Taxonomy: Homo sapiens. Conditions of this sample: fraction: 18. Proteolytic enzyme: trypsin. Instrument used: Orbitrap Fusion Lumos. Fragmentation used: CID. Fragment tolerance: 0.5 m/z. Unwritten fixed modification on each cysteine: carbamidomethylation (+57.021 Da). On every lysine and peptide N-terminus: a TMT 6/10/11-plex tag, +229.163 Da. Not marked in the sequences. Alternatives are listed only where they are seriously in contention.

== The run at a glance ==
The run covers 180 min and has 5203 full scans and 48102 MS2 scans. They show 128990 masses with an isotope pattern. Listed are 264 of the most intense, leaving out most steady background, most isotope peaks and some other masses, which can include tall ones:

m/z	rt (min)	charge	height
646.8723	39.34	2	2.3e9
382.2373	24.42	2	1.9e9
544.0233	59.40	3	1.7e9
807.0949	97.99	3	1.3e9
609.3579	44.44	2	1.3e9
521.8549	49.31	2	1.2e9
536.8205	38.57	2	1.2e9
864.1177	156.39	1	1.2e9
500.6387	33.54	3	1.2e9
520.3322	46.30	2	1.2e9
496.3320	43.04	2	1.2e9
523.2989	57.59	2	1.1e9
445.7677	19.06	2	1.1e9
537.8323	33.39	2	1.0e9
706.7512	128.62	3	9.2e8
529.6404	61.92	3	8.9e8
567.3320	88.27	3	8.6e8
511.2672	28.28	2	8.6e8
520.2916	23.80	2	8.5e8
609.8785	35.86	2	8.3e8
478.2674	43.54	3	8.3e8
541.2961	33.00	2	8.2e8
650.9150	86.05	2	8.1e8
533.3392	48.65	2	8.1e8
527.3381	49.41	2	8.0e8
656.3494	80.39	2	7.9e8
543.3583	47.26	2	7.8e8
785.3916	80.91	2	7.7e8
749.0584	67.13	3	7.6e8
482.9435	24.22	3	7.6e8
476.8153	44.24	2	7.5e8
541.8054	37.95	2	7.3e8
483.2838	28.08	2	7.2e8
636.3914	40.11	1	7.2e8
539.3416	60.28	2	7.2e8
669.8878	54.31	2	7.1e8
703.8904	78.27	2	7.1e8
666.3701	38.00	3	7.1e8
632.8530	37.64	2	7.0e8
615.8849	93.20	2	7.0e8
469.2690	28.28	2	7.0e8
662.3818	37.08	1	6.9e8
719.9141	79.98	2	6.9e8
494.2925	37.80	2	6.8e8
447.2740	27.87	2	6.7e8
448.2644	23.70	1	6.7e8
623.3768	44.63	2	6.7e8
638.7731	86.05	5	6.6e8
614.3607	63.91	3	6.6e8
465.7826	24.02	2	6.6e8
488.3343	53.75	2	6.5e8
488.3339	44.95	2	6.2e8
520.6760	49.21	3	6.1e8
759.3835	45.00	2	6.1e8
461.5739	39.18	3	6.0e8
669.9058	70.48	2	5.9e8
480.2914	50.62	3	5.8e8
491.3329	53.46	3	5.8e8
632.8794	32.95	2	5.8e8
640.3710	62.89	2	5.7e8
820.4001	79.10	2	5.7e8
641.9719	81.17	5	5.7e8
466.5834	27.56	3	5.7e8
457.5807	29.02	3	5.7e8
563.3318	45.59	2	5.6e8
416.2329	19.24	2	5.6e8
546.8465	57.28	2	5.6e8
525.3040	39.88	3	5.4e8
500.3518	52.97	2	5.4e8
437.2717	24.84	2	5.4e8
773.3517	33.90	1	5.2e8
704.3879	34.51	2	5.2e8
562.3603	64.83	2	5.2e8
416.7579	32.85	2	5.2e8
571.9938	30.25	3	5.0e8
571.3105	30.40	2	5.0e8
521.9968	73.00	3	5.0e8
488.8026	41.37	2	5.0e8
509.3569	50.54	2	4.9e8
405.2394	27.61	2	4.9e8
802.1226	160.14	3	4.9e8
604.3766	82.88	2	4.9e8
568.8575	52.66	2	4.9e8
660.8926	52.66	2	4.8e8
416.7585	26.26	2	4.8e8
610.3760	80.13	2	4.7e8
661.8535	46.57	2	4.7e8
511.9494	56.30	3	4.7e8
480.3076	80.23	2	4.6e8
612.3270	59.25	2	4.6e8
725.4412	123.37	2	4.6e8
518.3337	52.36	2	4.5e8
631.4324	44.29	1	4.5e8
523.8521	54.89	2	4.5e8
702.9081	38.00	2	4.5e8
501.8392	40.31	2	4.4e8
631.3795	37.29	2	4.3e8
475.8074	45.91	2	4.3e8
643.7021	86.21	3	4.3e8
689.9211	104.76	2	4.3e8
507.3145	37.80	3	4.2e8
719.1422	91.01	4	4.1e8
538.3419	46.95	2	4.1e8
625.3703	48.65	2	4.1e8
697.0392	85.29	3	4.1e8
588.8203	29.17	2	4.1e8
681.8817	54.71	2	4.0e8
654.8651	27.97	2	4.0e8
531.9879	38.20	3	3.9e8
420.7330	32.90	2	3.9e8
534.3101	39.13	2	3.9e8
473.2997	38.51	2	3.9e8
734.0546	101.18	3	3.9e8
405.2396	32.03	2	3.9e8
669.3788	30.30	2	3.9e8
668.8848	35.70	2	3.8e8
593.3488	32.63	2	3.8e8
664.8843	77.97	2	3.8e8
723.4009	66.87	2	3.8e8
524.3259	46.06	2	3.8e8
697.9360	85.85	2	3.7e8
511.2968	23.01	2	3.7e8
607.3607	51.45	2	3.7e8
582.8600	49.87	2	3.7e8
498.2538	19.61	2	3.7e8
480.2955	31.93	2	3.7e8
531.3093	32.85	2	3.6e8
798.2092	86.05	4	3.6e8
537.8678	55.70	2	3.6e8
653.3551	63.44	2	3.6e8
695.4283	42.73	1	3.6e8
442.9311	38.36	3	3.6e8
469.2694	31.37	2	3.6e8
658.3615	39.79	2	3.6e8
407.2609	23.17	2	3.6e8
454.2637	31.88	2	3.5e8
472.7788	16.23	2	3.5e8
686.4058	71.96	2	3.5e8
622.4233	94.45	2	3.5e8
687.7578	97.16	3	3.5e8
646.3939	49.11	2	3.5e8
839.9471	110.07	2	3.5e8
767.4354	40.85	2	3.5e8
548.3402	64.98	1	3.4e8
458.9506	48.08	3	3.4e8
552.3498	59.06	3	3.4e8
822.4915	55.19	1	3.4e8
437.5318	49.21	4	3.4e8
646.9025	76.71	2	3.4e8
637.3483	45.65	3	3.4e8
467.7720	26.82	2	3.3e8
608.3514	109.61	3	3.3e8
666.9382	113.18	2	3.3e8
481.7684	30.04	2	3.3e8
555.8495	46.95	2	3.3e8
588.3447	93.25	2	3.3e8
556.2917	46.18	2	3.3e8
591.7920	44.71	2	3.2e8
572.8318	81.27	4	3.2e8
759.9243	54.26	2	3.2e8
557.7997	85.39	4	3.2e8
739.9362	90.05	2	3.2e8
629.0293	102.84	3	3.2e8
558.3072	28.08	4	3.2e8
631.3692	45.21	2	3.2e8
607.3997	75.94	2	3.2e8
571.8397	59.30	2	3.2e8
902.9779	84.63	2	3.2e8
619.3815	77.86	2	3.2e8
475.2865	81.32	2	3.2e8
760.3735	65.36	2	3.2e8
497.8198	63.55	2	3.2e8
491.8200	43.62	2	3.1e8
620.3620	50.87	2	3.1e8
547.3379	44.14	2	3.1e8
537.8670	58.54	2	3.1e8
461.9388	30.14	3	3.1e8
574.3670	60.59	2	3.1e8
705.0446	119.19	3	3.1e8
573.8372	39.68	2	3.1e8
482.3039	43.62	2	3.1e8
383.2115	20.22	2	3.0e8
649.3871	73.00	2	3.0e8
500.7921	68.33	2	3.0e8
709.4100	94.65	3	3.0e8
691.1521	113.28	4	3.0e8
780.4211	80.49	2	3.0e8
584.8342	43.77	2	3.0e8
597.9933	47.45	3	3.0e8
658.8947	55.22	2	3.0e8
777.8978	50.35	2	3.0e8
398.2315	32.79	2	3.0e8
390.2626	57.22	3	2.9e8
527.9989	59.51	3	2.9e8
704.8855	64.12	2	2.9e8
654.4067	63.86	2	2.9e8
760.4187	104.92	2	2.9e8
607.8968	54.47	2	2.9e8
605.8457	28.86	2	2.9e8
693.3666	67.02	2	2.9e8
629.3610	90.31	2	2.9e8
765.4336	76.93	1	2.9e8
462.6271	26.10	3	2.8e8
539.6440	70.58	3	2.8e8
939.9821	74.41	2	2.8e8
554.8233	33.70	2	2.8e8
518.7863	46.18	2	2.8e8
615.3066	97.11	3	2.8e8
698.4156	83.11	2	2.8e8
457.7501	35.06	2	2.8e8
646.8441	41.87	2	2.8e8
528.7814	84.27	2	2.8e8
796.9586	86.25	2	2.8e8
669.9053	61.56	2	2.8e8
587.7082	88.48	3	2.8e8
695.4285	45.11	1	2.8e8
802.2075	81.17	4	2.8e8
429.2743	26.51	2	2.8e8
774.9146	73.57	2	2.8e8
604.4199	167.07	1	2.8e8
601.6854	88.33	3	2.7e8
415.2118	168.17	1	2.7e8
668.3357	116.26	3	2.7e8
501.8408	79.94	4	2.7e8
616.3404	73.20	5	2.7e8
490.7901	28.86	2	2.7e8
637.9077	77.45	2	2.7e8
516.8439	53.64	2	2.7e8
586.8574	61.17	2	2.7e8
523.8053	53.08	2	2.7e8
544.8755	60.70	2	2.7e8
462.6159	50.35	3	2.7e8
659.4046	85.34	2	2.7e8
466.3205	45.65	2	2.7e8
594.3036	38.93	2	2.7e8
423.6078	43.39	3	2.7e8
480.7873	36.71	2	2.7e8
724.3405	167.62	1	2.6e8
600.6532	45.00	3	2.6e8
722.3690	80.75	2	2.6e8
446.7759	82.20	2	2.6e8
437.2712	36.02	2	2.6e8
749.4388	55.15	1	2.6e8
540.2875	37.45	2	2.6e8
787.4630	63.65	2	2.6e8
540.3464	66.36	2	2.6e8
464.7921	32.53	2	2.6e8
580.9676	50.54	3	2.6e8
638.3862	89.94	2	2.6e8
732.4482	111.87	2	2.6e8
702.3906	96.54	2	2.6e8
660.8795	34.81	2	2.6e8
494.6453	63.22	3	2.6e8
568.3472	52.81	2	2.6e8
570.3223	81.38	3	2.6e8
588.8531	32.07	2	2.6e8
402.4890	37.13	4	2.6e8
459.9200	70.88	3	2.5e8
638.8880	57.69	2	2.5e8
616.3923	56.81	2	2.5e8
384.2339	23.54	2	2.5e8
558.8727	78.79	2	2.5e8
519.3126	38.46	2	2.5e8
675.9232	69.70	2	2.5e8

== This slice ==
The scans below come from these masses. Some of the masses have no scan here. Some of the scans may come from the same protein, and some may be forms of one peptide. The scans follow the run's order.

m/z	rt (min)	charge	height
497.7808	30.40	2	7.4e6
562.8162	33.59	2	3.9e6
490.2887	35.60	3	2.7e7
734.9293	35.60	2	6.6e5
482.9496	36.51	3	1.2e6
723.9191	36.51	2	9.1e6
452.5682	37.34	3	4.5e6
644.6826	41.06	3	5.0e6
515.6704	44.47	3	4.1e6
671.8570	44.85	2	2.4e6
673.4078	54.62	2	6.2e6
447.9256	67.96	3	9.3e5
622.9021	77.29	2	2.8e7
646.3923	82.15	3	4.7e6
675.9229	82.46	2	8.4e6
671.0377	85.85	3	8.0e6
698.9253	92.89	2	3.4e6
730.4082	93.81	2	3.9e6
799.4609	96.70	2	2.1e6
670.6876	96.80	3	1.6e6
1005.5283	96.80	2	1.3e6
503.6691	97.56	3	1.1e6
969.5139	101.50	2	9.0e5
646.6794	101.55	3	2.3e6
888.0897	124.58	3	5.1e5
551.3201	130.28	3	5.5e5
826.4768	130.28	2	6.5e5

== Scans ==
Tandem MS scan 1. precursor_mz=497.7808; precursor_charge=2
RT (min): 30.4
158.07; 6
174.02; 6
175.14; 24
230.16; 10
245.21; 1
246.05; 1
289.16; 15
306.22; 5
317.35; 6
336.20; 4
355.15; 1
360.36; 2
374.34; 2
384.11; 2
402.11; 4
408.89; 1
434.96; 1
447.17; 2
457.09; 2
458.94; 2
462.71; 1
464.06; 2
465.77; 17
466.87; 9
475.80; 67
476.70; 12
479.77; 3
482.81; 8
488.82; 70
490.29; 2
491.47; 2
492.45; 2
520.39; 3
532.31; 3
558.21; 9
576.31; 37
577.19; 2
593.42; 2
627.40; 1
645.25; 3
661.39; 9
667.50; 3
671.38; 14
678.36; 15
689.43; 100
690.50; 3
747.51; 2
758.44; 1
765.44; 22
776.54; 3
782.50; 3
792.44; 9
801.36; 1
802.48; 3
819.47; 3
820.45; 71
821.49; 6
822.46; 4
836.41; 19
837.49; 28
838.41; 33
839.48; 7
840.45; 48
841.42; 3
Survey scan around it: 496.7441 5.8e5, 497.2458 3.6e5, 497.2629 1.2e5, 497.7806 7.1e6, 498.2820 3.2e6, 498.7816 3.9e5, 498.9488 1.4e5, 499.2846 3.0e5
Explained peaks:
175.14 → y1
306.22 → y2
520.39 → y4
678.36 → y6
317.35 → b1
374.34 → b2
576.31 → b4
689.43 → b5
820.45 → b6
158.07 → y1-NH3
671.38 → b5-H2O
802.48 → b6-H2O
792.44 → a6
289.16 → y2-NH3 or a1
661.39 → y6-NH3 or a5
488.82 → p-H2O^2
577.19 → b4 iso1
690.50 → b5 iso1
821.49 → b6 iso1
Ranked matches:
1. SGTTLMR | very high, 98%
Source protein: Protein-tyrosine sulfotransferase 1 (TPST1, O60507) (or a close relative)

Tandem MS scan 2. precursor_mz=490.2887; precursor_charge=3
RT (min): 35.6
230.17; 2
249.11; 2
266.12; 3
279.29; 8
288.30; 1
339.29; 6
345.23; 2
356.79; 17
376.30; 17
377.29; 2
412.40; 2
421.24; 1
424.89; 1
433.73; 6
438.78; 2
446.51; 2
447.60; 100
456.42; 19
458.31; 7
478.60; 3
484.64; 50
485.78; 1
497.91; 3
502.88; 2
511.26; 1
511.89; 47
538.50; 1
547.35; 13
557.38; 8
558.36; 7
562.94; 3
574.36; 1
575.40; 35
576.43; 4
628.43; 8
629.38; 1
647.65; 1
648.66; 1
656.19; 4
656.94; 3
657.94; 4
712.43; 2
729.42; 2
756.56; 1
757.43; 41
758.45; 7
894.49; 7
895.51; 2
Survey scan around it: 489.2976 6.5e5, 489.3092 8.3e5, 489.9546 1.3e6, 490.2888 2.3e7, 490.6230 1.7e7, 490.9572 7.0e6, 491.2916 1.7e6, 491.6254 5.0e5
Explained peaks:
376.30 → y1
575.40 → y3
712.43 → y4
356.79 → y4^2
562.94 → y8^2
458.31 → b2
557.38 → b3
628.43 → b4
757.43 → b5
894.49 → b6
447.60 → b6^2
511.89 → b7^2
547.35 → b8^2
502.88 → b7-H2O^2
484.64 → p-H2O^3
377.29 → y1 iso1
576.43 → y3 iso1
629.38 → b4 iso1
758.45 → b5 iso1
895.51 → b6 iso1
Ranked matches:
1. DLVAEHQAK | very high, 99%
Source protein: Pseudouridylate synthase RPUSD2 (RPUSD2, Q8IZ73)

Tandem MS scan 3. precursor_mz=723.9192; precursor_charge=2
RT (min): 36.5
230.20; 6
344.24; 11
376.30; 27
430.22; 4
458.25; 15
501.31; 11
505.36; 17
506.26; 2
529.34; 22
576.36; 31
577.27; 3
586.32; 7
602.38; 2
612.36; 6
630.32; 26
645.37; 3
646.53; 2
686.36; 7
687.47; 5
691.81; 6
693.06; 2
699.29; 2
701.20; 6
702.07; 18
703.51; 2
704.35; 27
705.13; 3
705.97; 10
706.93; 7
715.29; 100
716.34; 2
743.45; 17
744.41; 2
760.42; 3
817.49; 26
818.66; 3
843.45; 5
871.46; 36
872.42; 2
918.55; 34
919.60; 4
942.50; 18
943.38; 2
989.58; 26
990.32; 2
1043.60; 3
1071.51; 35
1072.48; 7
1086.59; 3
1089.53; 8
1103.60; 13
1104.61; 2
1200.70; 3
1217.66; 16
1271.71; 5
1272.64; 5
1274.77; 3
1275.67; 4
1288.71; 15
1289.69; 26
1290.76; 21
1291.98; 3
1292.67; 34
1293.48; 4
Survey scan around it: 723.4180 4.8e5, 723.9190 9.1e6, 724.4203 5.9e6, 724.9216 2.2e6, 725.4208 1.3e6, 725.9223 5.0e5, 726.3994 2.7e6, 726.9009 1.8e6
Explained peaks:
376.30 → y1
505.36 → y2
576.36 → y3
704.35 → y4
817.49 → y5
918.55 → y6
989.58 → y7
1103.60 → y8
344.24 → b1
458.25 → b2
529.34 → b3
630.32 → b4
743.45 → b5
871.46 → b6
942.50 → b7
1071.51 → b8
686.36 → y4-H2O
1086.59 → y8-NH3
612.36 → b4-H2O
430.22 → a2
501.31 → a3
602.38 → a4
843.45 → a6
1043.60 → a8
715.29 → p-H2O^2
506.26 → y2 iso1
577.27 → y3 iso1
744.41 → b5 iso1
818.66 → y5 iso1
872.42 → b6 iso1
919.60 → y6 iso1
943.38 → b7 iso1
1072.48 → b8 iso1
1104.61 → y8 iso1
Ranked matches:
1. NNATLQAEK | very high, 99%
Source protein: Girdin (CCDC88A, Q3V6T2)

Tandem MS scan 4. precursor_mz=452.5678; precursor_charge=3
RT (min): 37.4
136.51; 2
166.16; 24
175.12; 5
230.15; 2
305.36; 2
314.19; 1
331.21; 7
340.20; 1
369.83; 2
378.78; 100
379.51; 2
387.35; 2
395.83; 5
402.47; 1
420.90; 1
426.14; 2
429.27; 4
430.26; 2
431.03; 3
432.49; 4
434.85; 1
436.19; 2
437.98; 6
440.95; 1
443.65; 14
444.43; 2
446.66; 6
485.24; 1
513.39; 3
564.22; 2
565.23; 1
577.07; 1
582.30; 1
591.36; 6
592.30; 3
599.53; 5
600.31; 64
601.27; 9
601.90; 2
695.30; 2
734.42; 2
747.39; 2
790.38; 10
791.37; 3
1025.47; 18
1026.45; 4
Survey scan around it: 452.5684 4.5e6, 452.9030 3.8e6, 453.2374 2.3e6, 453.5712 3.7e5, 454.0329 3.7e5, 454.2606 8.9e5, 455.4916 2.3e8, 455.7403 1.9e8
Explained peaks:
175.12 → y1
305.36 → y4^2
378.78 → y5^2
436.19 → y6^2
485.24 → b3
600.31 → b4
747.39 → b5
429.27 → y3-NH3
166.16 → y2^2 or b1^2
1025.47 → y8 or b7
430.26 → y3-NH3 iso1
601.27 → b4 iso1
Ranked matches:
1. TPGDFYDRR | very high, 99%
Source protein: Girdin (CCDC88A, Q3V6T2)

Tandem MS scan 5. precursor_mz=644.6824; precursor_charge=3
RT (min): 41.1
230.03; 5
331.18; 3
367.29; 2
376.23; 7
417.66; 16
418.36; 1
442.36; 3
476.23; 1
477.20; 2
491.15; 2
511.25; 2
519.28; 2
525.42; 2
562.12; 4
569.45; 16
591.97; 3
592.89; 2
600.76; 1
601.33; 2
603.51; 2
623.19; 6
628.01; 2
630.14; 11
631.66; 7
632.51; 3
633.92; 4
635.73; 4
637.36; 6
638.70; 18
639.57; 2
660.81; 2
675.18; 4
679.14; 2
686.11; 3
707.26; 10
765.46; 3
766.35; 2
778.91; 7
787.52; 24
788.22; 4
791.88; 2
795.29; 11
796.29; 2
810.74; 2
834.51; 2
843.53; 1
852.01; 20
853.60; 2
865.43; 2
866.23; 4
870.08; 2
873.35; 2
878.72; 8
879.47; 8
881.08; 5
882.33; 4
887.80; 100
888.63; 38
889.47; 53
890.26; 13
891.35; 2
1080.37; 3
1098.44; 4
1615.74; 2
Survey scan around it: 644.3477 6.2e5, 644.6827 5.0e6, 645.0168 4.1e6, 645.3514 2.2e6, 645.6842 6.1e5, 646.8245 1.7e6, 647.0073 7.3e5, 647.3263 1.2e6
Explained peaks:
376.23 → y1
367.29 → y2^2
417.66 → y3^2
569.45 → y6^2
633.92 → y7^2
707.26 → y8^2
787.52 → y9^2
519.28 → b2
795.29 → b4
1098.44 → b7
1080.37 → b7-H2O
331.18 → a1
638.70 → p-H2O^3
796.29 → b4 iso1
Ranked matches:
1. ECFESSETKK | very high, 99%
Source protein: Nesprin-2 (SYNE2, Q8WXH0)

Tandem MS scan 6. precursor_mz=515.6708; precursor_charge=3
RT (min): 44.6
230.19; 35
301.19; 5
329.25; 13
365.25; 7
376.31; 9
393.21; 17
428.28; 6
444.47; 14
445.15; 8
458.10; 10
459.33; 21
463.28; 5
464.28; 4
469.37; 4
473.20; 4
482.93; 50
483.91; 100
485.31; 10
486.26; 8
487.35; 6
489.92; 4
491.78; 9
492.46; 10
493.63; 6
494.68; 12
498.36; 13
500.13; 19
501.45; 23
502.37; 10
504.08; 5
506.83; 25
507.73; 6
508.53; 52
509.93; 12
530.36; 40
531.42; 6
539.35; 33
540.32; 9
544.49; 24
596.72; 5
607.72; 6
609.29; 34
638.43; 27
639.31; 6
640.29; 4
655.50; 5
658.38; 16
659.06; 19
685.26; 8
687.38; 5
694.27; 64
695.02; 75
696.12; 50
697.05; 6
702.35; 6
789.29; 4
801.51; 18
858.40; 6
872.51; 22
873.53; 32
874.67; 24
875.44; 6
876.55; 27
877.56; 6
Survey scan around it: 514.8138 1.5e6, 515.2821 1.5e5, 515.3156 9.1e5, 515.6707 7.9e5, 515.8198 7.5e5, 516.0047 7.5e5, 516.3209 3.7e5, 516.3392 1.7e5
Explained peaks:
376.31 → y1
530.36 → y3
444.47 → y4^2
544.49 → y6^2
609.29 → y7^2
329.25 → b1
458.10 → b2
658.38 → b4
508.53 → b5^2
301.19 → a1
509.93 → p-H2O^3
Ranked matches:
1. VETVKPGK | very high, 99%
Source protein: Nucleolar protein 8 (NOL8, Q76FK4)

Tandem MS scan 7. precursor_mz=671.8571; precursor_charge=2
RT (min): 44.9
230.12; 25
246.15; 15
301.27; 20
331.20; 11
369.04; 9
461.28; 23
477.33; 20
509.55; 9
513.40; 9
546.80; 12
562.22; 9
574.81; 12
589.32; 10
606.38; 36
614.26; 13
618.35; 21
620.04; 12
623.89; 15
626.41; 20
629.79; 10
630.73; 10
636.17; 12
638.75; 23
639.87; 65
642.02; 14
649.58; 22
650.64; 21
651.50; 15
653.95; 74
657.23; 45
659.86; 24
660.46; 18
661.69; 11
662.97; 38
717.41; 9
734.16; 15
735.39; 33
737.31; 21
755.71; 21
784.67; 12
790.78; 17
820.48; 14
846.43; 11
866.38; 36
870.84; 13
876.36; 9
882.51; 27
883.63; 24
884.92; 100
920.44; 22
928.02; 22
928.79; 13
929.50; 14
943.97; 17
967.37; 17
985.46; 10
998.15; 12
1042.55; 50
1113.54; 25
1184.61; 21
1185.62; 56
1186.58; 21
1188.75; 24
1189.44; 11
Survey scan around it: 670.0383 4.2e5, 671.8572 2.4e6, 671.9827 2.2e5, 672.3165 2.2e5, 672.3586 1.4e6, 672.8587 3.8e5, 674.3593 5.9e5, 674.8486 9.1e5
Explained peaks:
477.33 → y2
606.38 → y3
735.39 → y4
882.51 → y5
1042.55 → y6
301.27 → b1
461.28 → b2
737.31 → b4
866.38 → b5
967.37 → b6
589.32 → y3-NH3
717.41 → y4-H2O
662.97 → p-H2O^2
Ranked matches:
1. ACFEETK | very high, 99%
Source protein: Nesprin-2 (SYNE2, Q8WXH0)

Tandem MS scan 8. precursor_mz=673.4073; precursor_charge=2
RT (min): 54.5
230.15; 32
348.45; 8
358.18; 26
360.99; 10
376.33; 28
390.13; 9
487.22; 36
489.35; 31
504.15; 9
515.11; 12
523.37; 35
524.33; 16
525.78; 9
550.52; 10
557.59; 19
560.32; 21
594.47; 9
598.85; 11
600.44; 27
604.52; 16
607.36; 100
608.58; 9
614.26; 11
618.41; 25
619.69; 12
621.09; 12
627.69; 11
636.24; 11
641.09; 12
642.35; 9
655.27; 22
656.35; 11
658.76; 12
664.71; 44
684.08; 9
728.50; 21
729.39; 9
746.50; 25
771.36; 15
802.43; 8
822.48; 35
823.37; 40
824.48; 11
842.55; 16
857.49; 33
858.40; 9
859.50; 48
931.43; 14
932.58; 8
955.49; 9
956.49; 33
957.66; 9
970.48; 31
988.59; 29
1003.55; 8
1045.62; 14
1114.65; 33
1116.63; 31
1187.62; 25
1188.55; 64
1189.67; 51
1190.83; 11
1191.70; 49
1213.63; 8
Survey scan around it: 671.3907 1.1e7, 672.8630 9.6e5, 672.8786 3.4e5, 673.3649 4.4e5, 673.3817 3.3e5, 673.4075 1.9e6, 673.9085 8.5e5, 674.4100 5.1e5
Explained peaks:
376.33 → y1
489.35 → y2
618.41 → y3
746.50 → y4
859.50 → y5
988.59 → y6
358.18 → b1
487.22 → b2
857.49 → b5
970.48 → b6
842.55 → y5-NH3
600.44 → b3 or y3-H2O
728.50 → b4 or y4-H2O
664.71 → p-H2O^2
858.40 → b5 iso1
Ranked matches:
1. QEIQELK | very high, 99%
Source protein: Vacuolar protein sorting-associated protein 11 homolog (VPS11, Q9H270)

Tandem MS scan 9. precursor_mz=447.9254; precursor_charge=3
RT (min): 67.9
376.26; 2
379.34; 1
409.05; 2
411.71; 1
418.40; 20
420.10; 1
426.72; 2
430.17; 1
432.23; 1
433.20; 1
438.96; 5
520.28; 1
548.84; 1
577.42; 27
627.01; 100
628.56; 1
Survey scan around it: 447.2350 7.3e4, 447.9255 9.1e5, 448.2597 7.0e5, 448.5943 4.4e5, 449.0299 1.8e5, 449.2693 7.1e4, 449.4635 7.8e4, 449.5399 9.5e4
Explained peaks: none made
Ranked matches: none found

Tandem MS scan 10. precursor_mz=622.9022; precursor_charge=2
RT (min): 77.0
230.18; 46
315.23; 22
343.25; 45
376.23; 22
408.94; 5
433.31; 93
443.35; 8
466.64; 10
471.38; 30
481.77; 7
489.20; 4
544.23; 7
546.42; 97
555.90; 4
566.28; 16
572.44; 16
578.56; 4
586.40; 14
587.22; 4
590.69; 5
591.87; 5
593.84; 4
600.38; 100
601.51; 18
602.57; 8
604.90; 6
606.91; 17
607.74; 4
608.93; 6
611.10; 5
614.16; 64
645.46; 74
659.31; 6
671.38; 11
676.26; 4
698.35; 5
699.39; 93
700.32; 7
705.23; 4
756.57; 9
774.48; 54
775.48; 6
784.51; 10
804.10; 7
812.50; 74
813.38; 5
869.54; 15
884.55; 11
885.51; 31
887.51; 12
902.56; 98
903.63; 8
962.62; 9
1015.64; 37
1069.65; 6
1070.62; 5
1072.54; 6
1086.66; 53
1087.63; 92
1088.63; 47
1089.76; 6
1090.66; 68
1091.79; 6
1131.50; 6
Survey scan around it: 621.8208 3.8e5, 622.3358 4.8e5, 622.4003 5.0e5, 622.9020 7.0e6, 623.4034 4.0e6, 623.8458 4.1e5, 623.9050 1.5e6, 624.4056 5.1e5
Explained peaks:
376.23 → y1
433.31 → y2
546.42 → y3
645.46 → y4
774.48 → y5
902.56 → y6
343.25 → b1
471.38 → b2
600.38 → b3
699.39 → b4
812.50 → b5
869.54 → b6
756.57 → y5-H2O
884.55 → y6-H2O
315.23 → a1
443.35 → a2
572.44 → a3
784.51 → a5
614.16 → p-H2O^2
601.51 → b3 iso1
700.32 → b4 iso1
775.48 → y5 iso1
813.38 → b5 iso1
903.63 → y6 iso1
Ranked matches:
1. LQEVIGK | very high, 99%
Source protein: Nesprin-2 (SYNE2, Q8WXH0)

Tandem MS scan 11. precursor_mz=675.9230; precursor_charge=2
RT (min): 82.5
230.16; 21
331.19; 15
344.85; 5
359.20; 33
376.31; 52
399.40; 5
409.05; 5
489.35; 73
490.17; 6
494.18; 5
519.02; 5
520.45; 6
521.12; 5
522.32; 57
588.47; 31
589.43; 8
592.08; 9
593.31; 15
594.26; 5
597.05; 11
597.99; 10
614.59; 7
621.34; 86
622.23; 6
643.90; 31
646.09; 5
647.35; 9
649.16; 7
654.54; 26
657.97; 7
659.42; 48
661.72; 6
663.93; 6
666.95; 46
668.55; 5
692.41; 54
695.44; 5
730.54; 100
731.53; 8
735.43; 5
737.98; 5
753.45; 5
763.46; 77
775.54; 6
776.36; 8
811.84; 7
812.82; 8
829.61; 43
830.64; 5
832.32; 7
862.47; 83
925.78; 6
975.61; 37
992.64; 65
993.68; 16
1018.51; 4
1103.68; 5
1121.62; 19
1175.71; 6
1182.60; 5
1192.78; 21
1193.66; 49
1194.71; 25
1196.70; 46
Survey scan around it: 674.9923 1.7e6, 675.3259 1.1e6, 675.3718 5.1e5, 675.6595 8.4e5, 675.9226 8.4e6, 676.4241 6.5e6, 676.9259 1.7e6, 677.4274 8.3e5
Explained peaks:
376.31 → y1
489.35 → y2
588.47 → y3
659.42 → y4
730.54 → y5
829.61 → y6
992.64 → y7
359.20 → b1
522.32 → b2
621.34 → b3
692.41 → b4
763.46 → b5
862.47 → b6
975.61 → b7
331.19 → a1
593.31 → a3
735.43 → a5
666.95 → p-H2O^2
490.17 → y2 iso1
589.43 → y3 iso1
622.23 → b3 iso1
731.53 → y5 iso1
830.64 → y6 iso1
993.68 → y7 iso1
Ranked matches:
1. EYVAAVLK | very high, 99%
Source protein: Vacuolar protein sorting-associated protein 11 homolog (VPS11, Q9H270)

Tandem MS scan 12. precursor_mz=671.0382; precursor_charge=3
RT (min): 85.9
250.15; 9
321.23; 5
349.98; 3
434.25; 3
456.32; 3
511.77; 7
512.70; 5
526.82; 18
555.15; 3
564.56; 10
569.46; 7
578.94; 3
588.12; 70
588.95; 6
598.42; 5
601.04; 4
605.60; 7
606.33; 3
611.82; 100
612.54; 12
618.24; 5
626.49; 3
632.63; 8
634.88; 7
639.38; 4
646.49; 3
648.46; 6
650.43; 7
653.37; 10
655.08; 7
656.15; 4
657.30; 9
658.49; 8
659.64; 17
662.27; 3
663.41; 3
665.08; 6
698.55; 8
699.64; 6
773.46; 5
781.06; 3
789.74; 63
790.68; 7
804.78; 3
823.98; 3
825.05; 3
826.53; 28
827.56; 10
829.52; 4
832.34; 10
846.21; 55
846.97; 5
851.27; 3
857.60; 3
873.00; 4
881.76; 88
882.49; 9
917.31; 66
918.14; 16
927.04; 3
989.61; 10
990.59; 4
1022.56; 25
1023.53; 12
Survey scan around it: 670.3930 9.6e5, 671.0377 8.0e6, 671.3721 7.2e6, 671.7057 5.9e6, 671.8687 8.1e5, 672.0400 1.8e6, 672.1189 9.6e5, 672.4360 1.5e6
Explained peaks:
250.15 → y2
321.23 → y3
434.25 → y4
1022.56 → y9
511.77 → y9^2
657.30 → y11^2
456.32 → b2
569.46 → b3
698.55 → b4
826.53 → b5
989.61 → b6
789.74 → b11^2
526.82 → b11^3
846.21 → b12^2
564.56 → b12^3
881.76 → b13^2
588.12 → b13^3
917.31 → b14^2
611.82 → b14^3
827.56 → b5 iso1
990.59 → b6 iso1
1023.53 → y9 iso1
Ranked matches:
1. LLLEQYPTRPHIAAC | very high, 99%
Source protein: rRNA N(6)-adenosine-methyltransferase METTL5 (METTL5, Q9NRN9)

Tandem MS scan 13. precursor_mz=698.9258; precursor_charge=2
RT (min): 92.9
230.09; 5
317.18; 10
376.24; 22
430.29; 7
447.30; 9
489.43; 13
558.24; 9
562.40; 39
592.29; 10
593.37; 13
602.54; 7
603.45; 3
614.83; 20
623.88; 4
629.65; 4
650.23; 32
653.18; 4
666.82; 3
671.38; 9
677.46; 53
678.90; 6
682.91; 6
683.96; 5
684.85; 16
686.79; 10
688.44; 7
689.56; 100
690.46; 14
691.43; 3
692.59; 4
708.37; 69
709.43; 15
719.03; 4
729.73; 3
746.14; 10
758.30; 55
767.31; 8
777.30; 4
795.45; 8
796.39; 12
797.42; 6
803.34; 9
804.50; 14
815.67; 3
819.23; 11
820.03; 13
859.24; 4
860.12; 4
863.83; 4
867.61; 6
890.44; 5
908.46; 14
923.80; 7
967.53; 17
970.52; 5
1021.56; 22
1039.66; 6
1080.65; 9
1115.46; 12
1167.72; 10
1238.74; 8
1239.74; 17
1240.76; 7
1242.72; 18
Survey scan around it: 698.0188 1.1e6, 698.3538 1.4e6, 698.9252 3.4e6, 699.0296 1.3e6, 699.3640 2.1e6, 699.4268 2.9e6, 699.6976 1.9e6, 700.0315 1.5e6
Explained peaks:
376.24 → y1
489.43 → y2
602.54 → y3
689.56 → y4
804.50 → y5
967.53 → y6
1080.65 → y7
317.18 → b1
430.29 → b2
593.37 → b3
708.37 → b4
795.45 → b5
908.46 → b6
1021.56 → b7
671.38 → y4-H2O
777.30 → b5-H2O
890.44 → b6-H2O
767.31 → a5
603.45 → y3 iso1
690.46 → y4 iso1
709.43 → b4 iso1
Ranked matches:
1. SLYDSLIK | very high, 99%
Source protein: Girdin (CCDC88A, Q3V6T2)

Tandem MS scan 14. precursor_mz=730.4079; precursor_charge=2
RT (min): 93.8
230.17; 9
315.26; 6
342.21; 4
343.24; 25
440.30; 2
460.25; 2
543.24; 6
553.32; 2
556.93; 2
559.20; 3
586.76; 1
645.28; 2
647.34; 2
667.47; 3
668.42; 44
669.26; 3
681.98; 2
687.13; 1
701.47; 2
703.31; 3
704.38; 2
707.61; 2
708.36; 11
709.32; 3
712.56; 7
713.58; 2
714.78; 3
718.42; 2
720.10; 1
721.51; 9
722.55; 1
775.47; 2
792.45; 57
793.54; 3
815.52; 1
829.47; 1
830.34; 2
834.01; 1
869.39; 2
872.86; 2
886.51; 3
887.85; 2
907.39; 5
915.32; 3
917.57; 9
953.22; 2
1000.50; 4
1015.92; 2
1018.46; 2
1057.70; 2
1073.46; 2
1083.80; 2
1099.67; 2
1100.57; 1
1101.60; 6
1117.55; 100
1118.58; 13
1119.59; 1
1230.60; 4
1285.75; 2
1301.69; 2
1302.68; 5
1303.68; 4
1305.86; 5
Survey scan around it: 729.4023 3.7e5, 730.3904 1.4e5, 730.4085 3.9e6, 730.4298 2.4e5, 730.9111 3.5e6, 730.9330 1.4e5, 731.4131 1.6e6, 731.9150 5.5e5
Explained peaks:
460.25 → y4
645.28 → y6
792.45 → y7
907.39 → y8
1117.55 → y10
559.20 → y10^2
343.24 → b1
440.30 → b2
553.32 → b3
668.42 → b4
886.51 → b6
1000.50 → b7
1101.60 → b8
1285.75 → b10
342.21 → y3-NH3
315.26 → a1
721.51 → p-H2O^2
669.26 → b4 iso1
793.54 → y7 iso1
1118.58 → y10 iso1
Ranked matches:
1. LPLDFANTPSR | very high, 99%
Source protein: Actin remodeling regulator NHS (NHS, Q6T4R5)

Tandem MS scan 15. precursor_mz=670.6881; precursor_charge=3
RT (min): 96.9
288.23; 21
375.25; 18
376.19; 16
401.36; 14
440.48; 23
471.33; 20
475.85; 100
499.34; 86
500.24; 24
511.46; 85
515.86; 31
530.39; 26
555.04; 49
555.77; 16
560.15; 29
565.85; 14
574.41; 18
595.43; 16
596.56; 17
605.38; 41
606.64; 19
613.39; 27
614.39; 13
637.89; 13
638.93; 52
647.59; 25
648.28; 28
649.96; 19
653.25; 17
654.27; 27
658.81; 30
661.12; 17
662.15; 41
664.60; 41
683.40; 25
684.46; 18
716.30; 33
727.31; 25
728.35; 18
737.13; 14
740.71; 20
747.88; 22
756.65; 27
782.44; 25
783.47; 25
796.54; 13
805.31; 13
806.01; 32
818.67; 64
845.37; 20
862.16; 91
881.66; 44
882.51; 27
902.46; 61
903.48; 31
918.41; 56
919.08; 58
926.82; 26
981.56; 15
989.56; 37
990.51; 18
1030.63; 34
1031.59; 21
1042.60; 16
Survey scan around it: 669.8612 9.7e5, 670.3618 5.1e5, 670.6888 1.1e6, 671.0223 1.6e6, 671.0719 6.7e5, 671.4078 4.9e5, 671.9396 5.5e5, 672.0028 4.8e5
Explained peaks:
288.23 → y2
401.36 → y3
530.39 → y4
716.30 → y5
845.37 → y6
902.46 → y7
989.56 → y8
756.65 → y14^2
499.34 → b3
596.56 → b4
653.25 → b5
475.85 → b8^2
511.46 → b9^2
555.04 → b10^2
805.31 → b14^2
862.16 → b15^2
918.41 → b16^2
574.41 → b11-H2O^2
638.93 → b12-H2O^2
796.54 → b14-H2O^2
471.33 → a3
500.24 → b3 iso1
903.48 → y7 iso1
990.51 → y8 iso1
Ranked matches:
1. TPAPGPEAASGEWELLR | very high, 99%
Source protein: Separin (ESPL1, Q14674)

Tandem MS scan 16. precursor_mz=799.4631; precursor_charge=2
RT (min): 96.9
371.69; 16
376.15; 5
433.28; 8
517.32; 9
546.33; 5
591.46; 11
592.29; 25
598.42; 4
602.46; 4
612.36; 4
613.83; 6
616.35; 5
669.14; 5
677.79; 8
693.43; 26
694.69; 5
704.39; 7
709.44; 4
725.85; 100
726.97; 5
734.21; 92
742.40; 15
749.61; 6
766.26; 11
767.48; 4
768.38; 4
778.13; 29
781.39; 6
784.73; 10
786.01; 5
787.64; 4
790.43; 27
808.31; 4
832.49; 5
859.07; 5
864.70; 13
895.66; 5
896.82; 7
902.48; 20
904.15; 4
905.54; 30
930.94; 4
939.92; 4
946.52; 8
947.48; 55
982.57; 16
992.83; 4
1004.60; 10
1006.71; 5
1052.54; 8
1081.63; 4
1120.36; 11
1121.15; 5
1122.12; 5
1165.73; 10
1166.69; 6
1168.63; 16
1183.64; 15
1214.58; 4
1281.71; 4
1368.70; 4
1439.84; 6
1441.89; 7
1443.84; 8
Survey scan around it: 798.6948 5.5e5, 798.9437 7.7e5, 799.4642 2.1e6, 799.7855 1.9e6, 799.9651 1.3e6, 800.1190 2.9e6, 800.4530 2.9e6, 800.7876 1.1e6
Explained peaks:
376.15 → y1
433.28 → y2
546.33 → y3
693.43 → y4
982.57 → y7
1081.63 → y8
1168.63 → y9
1281.71 → y10
517.32 → b3
616.35 → b4
905.54 → b7
1052.54 → b8
1165.73 → b9
598.42 → b4-H2O
1166.69 → b9 iso1
Ranked matches:
1. SLSVSSDFLGK | very high, 99%
Source protein: Girdin (CCDC88A, Q3V6T2)

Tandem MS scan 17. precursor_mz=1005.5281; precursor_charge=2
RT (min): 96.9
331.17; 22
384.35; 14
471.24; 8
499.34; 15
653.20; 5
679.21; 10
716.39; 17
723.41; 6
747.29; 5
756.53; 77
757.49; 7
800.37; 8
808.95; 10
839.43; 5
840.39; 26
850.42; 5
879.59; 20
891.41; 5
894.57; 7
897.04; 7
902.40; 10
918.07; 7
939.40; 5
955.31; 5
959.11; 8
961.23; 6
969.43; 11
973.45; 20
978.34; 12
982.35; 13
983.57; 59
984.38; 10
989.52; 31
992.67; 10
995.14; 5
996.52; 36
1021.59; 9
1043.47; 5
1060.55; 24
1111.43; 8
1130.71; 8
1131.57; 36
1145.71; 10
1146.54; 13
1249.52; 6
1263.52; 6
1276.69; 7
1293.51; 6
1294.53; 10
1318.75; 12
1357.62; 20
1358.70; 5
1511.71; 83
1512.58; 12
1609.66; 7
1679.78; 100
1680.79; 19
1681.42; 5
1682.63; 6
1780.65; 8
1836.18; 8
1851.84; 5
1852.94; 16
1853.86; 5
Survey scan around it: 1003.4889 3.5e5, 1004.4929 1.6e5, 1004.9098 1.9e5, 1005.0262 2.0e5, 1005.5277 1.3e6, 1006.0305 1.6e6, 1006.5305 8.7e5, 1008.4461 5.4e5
The same neutral mass as scan 15, at another charge and at about the same time. The peaks in common include scan 15's b3, y5, y7, y8 and y14^2.
Explained peaks:
716.39 → y5
902.40 → y7
989.52 → y8
1060.55 → y9
1131.57 → y10
1357.62 → y12
679.21 → y12^2
1511.71 → y14
756.53 → y14^2
1679.78 → y16
840.39 → y16^2
331.17 → b1
499.34 → b3
879.59 → b7
1021.59 → b9
1294.53 → b12
1609.66 → b14
1043.47 → y9-NH3
1276.69 → b12-H2O
471.24 → a3
996.52 → p-H2O^2
1358.70 → y12 iso1
1512.58 → y14 iso1
1680.79 → y16 iso1
Ranked matches:
1. TPAPGPEAASGEWELLR | very high, 99%
Source protein: Separin (ESPL1, Q14674)

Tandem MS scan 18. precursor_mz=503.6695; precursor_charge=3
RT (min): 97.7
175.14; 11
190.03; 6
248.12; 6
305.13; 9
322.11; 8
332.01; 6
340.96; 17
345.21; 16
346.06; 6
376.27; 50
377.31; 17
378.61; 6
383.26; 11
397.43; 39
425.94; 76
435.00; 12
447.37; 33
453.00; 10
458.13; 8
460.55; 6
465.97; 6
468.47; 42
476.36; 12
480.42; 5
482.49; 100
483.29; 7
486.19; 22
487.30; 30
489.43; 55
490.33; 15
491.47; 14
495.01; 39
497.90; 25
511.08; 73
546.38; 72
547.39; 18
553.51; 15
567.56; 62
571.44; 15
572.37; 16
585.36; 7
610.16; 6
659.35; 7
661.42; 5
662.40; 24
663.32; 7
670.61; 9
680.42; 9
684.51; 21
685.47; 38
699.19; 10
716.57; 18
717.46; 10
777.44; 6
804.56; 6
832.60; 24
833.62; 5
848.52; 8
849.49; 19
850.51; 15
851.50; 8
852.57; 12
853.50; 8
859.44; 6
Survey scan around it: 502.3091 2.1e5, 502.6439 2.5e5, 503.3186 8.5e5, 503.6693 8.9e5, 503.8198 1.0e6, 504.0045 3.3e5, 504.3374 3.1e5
Explained peaks:
376.27 → y1
489.43 → y2
546.38 → y3
659.35 → y4
716.57 → y5
480.42 → b2
680.42 → b4
340.96 → b4^2
397.43 → b5^2
425.94 → b6^2
482.49 → b7^2
511.08 → b8^2
662.40 → b4-H2O
832.60 → b6-H2O
567.56 → b9^2 or b3
497.90 → p-H2O^3
377.31 → y1 iso1
490.33 → y2 iso1
547.39 → y3 iso1
663.32 → b4-H2O iso1
717.46 → y5 iso1
833.62 → b6-H2O iso1
Ranked matches:
1. LHSLIGLGIK | very high, 99%
Source protein: Nucleolar protein 8 (NOL8, Q76FK4)

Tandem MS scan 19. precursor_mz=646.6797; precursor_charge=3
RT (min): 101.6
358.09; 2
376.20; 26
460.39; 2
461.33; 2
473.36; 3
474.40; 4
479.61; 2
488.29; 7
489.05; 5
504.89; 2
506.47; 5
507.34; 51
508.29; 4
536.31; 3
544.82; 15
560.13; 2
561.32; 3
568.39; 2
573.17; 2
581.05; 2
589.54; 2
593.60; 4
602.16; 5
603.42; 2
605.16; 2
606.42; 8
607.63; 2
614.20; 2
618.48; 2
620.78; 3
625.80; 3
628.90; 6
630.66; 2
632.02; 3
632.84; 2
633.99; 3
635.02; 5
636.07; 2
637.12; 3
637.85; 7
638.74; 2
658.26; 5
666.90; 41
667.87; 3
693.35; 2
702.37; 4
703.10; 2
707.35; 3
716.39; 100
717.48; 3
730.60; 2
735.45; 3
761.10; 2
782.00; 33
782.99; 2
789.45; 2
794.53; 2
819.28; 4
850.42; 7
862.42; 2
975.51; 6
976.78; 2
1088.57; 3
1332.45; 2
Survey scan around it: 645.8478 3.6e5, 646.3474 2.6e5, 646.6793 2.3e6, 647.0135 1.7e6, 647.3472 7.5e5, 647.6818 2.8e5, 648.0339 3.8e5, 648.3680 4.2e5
Explained peaks:
376.20 → y1
507.34 → y2
606.42 → y3
735.45 → y4
850.42 → y5
862.42 → b6
975.51 → b7
488.29 → b7^2
1088.57 → b8
544.82 → b8^2
666.90 → b10^2
716.39 → b11^2
782.00 → b12^2
707.35 → b11-H2O^2
508.29 → y2 iso1
Ranked matches:
1. SSSQENLLDEVMK | very high, 99%
Source protein: Girdin (CCDC88A, Q3V6T2)

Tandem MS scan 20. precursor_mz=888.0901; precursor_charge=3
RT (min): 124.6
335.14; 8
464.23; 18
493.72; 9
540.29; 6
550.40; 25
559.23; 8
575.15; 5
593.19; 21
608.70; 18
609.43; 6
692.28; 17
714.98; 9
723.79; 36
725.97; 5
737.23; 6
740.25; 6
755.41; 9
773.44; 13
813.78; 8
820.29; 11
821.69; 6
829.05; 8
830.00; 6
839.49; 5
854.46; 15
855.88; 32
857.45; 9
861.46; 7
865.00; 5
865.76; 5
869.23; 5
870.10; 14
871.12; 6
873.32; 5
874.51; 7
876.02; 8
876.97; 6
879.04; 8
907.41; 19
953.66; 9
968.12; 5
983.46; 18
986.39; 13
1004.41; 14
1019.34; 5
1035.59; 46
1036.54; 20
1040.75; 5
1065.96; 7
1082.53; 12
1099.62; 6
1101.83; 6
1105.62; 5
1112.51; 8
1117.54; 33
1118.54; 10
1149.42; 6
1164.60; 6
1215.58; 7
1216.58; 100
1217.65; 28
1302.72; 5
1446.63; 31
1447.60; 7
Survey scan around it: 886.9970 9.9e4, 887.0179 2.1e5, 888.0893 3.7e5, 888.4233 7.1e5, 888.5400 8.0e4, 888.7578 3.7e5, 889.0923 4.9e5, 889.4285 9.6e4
Explained peaks:
335.14 → y2
464.23 → y3
593.19 → y4
692.28 → y5
820.29 → y6
907.41 → y7
1149.42 → y9
1446.63 → y12
723.79 → y12^2
773.44 → y13^2
609.43 → b3
740.25 → b4
1004.41 → b6
1117.54 → b7
559.23 → b7^2
1216.58 → b8
1035.59 → b16^2
1164.60 → b18^2
1019.34 → y8-NH3
714.98 → y12-H2O^2
986.39 → b6-H2O
1118.54 → b7 iso1
1217.65 → b8 iso1
1447.60 → y12 iso1
Ranked matches:
1. YSEMYTIVPAEIESQVEECR | very high, 99%
Source protein: Nesprin-2 (SYNE2, Q8WXH0)

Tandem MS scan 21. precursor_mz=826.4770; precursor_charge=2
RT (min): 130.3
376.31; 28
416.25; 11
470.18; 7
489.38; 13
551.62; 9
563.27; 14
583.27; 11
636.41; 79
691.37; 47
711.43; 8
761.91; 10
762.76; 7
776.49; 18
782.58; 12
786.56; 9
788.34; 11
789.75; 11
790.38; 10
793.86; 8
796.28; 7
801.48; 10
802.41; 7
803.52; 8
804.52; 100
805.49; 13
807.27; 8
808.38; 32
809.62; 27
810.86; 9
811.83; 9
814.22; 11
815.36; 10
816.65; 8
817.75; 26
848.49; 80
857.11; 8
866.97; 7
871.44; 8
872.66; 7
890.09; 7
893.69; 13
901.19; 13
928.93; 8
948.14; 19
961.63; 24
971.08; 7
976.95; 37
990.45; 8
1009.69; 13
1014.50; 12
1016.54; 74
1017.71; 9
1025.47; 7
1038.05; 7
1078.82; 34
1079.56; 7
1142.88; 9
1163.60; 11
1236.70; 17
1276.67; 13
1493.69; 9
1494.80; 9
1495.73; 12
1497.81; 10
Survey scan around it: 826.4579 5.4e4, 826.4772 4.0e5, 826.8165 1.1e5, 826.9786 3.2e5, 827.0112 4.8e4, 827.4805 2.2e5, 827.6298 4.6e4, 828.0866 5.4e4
Explained peaks:
376.31 → y1
489.38 → y2
636.41 → y3
848.49 → y5
961.63 → y6
1236.70 → y8
416.25 → b2
563.27 → b3
691.37 → b4
804.52 → b5
1016.54 → b7
1163.60 → b8
1276.67 → b9
776.49 → a5
817.75 → p-H2O^2
805.49 → b5 iso1
1017.71 → b7 iso1
Ranked matches:
1. GEFQLPDFLK | very high, 99%
Source protein: Protein-tyrosine sulfotransferase 1 (TPST1, O60507)

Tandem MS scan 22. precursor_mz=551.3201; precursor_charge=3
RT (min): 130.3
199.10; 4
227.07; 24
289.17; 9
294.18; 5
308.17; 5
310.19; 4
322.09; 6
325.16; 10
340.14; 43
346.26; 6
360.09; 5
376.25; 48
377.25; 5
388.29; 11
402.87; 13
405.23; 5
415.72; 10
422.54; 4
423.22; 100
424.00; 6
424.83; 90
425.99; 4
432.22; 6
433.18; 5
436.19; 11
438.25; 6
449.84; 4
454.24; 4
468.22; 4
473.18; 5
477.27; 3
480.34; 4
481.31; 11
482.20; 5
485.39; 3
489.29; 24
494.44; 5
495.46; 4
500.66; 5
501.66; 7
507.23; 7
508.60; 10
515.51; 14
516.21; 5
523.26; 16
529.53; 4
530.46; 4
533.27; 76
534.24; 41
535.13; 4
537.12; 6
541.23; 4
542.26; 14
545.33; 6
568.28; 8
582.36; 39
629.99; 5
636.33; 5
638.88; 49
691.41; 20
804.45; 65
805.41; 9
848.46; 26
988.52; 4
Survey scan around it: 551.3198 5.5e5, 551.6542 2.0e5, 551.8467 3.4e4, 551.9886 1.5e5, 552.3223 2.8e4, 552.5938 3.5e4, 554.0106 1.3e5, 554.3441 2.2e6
Same neutral mass as scan 21, in a different charge state and at about the same time. The peaks in common include scan 21's b4, b5, y1, y2, y3 and y5.
Explained peaks:
376.25 → y1
489.29 → y2
636.33 → y3
848.46 → y5
424.83 → y5^2
481.31 → y6^2
691.41 → b4
804.45 → b5
402.87 → b5^2
508.60 → b7^2
582.36 → b8^2
638.88 → b9^2
415.72 → y5-H2O^2
388.29 → a2
377.25 → y1 iso1
805.41 → b5 iso1
Ranked matches:
1. GEFQLPDFLK | very high, 99%
Source protein: Protein-tyrosine sulfotransferase 1 (TPST1, O60507)

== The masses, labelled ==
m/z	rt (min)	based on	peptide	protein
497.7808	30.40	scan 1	SGTTLMR	TPST1 (or a close relative)
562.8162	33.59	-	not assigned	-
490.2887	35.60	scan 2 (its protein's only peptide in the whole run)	DLVAEHQAK	RPUSD2 (rests on one peptide)
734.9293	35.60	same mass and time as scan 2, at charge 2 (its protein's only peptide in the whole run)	DLVAEHQAK	RPUSD2 (rests on one peptide)
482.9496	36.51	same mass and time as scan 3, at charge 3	NNATLQAEK	CCDC88A
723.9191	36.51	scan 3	NNATLQAEK	CCDC88A
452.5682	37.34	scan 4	TPGDFYDRR	CCDC88A
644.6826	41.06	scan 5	ECFESSETKK	SYNE2
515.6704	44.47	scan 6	VETVKPGK	NOL8
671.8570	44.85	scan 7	ACFEETK	SYNE2
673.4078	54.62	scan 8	QEIQELK	VPS11
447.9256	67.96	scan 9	not assigned	-
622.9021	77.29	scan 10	LQEVIGK	SYNE2
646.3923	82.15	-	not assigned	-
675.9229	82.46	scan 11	EYVAAVLK	VPS11
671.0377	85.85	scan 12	LLLEQYPTRPHIAAC	METTL5
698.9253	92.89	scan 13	SLYDSLIK	CCDC88A
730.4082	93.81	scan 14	LPLDFANTPSR	NHS
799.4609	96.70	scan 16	SLSVSSDFLGK	CCDC88A
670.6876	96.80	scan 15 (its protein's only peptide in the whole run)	TPAPGPEAASGEWELLR	ESPL1 (rests on one peptide)
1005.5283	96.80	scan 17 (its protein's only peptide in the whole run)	TPAPGPEAASGEWELLR	ESPL1 (rests on one peptide)
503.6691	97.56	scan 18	LHSLIGLGIK	NOL8
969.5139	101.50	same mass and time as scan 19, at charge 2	SSSQENLLDEVMK	CCDC88A
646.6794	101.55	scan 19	SSSQENLLDEVMK	CCDC88A
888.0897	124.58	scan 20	YSEMYTIVPAEIESQVEECR	SYNE2
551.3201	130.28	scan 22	GEFQLPDFLK	TPST1
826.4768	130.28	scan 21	GEFQLPDFLK	TPST1

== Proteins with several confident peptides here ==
- Scans 1, 21 and 22: 2 peptides of Protein-tyrosine sulfotransferase 1 (TPST1, O60507). These scans cover residues 80-86 and 352-361 of its 370 residues. 1 of the peptides could also come from a close relative.
- Scans 3, 4, 13, 16 and 19: 5 peptides of Girdin (CCDC88A, Q3V6T2). These scans cover residues 1054-1062, 1151-1158, 1700-1723 and 1739-1747 of its 1871 residues.
- Scans 5, 7, 10 and 20: 4 peptides of Nesprin-2 (SYNE2, Q8WXH0). These scans cover residues 600-606, 1860-1869, 3646-3665 and 5337-5343 of its 6885 residues.
- Scans 6 and 18: 2 peptides of Nucleolar protein 8 (NOL8, Q76FK4). These scans cover residues 348-357 and 1063-1070 of its 1167 residues.
- Scans 8 and 11: 2 peptides of Vacuolar protein sorting-associated protein 11 homolog (VPS11, Q9H270). These scans cover residues 736-743 and 805-811 of its 941 residues.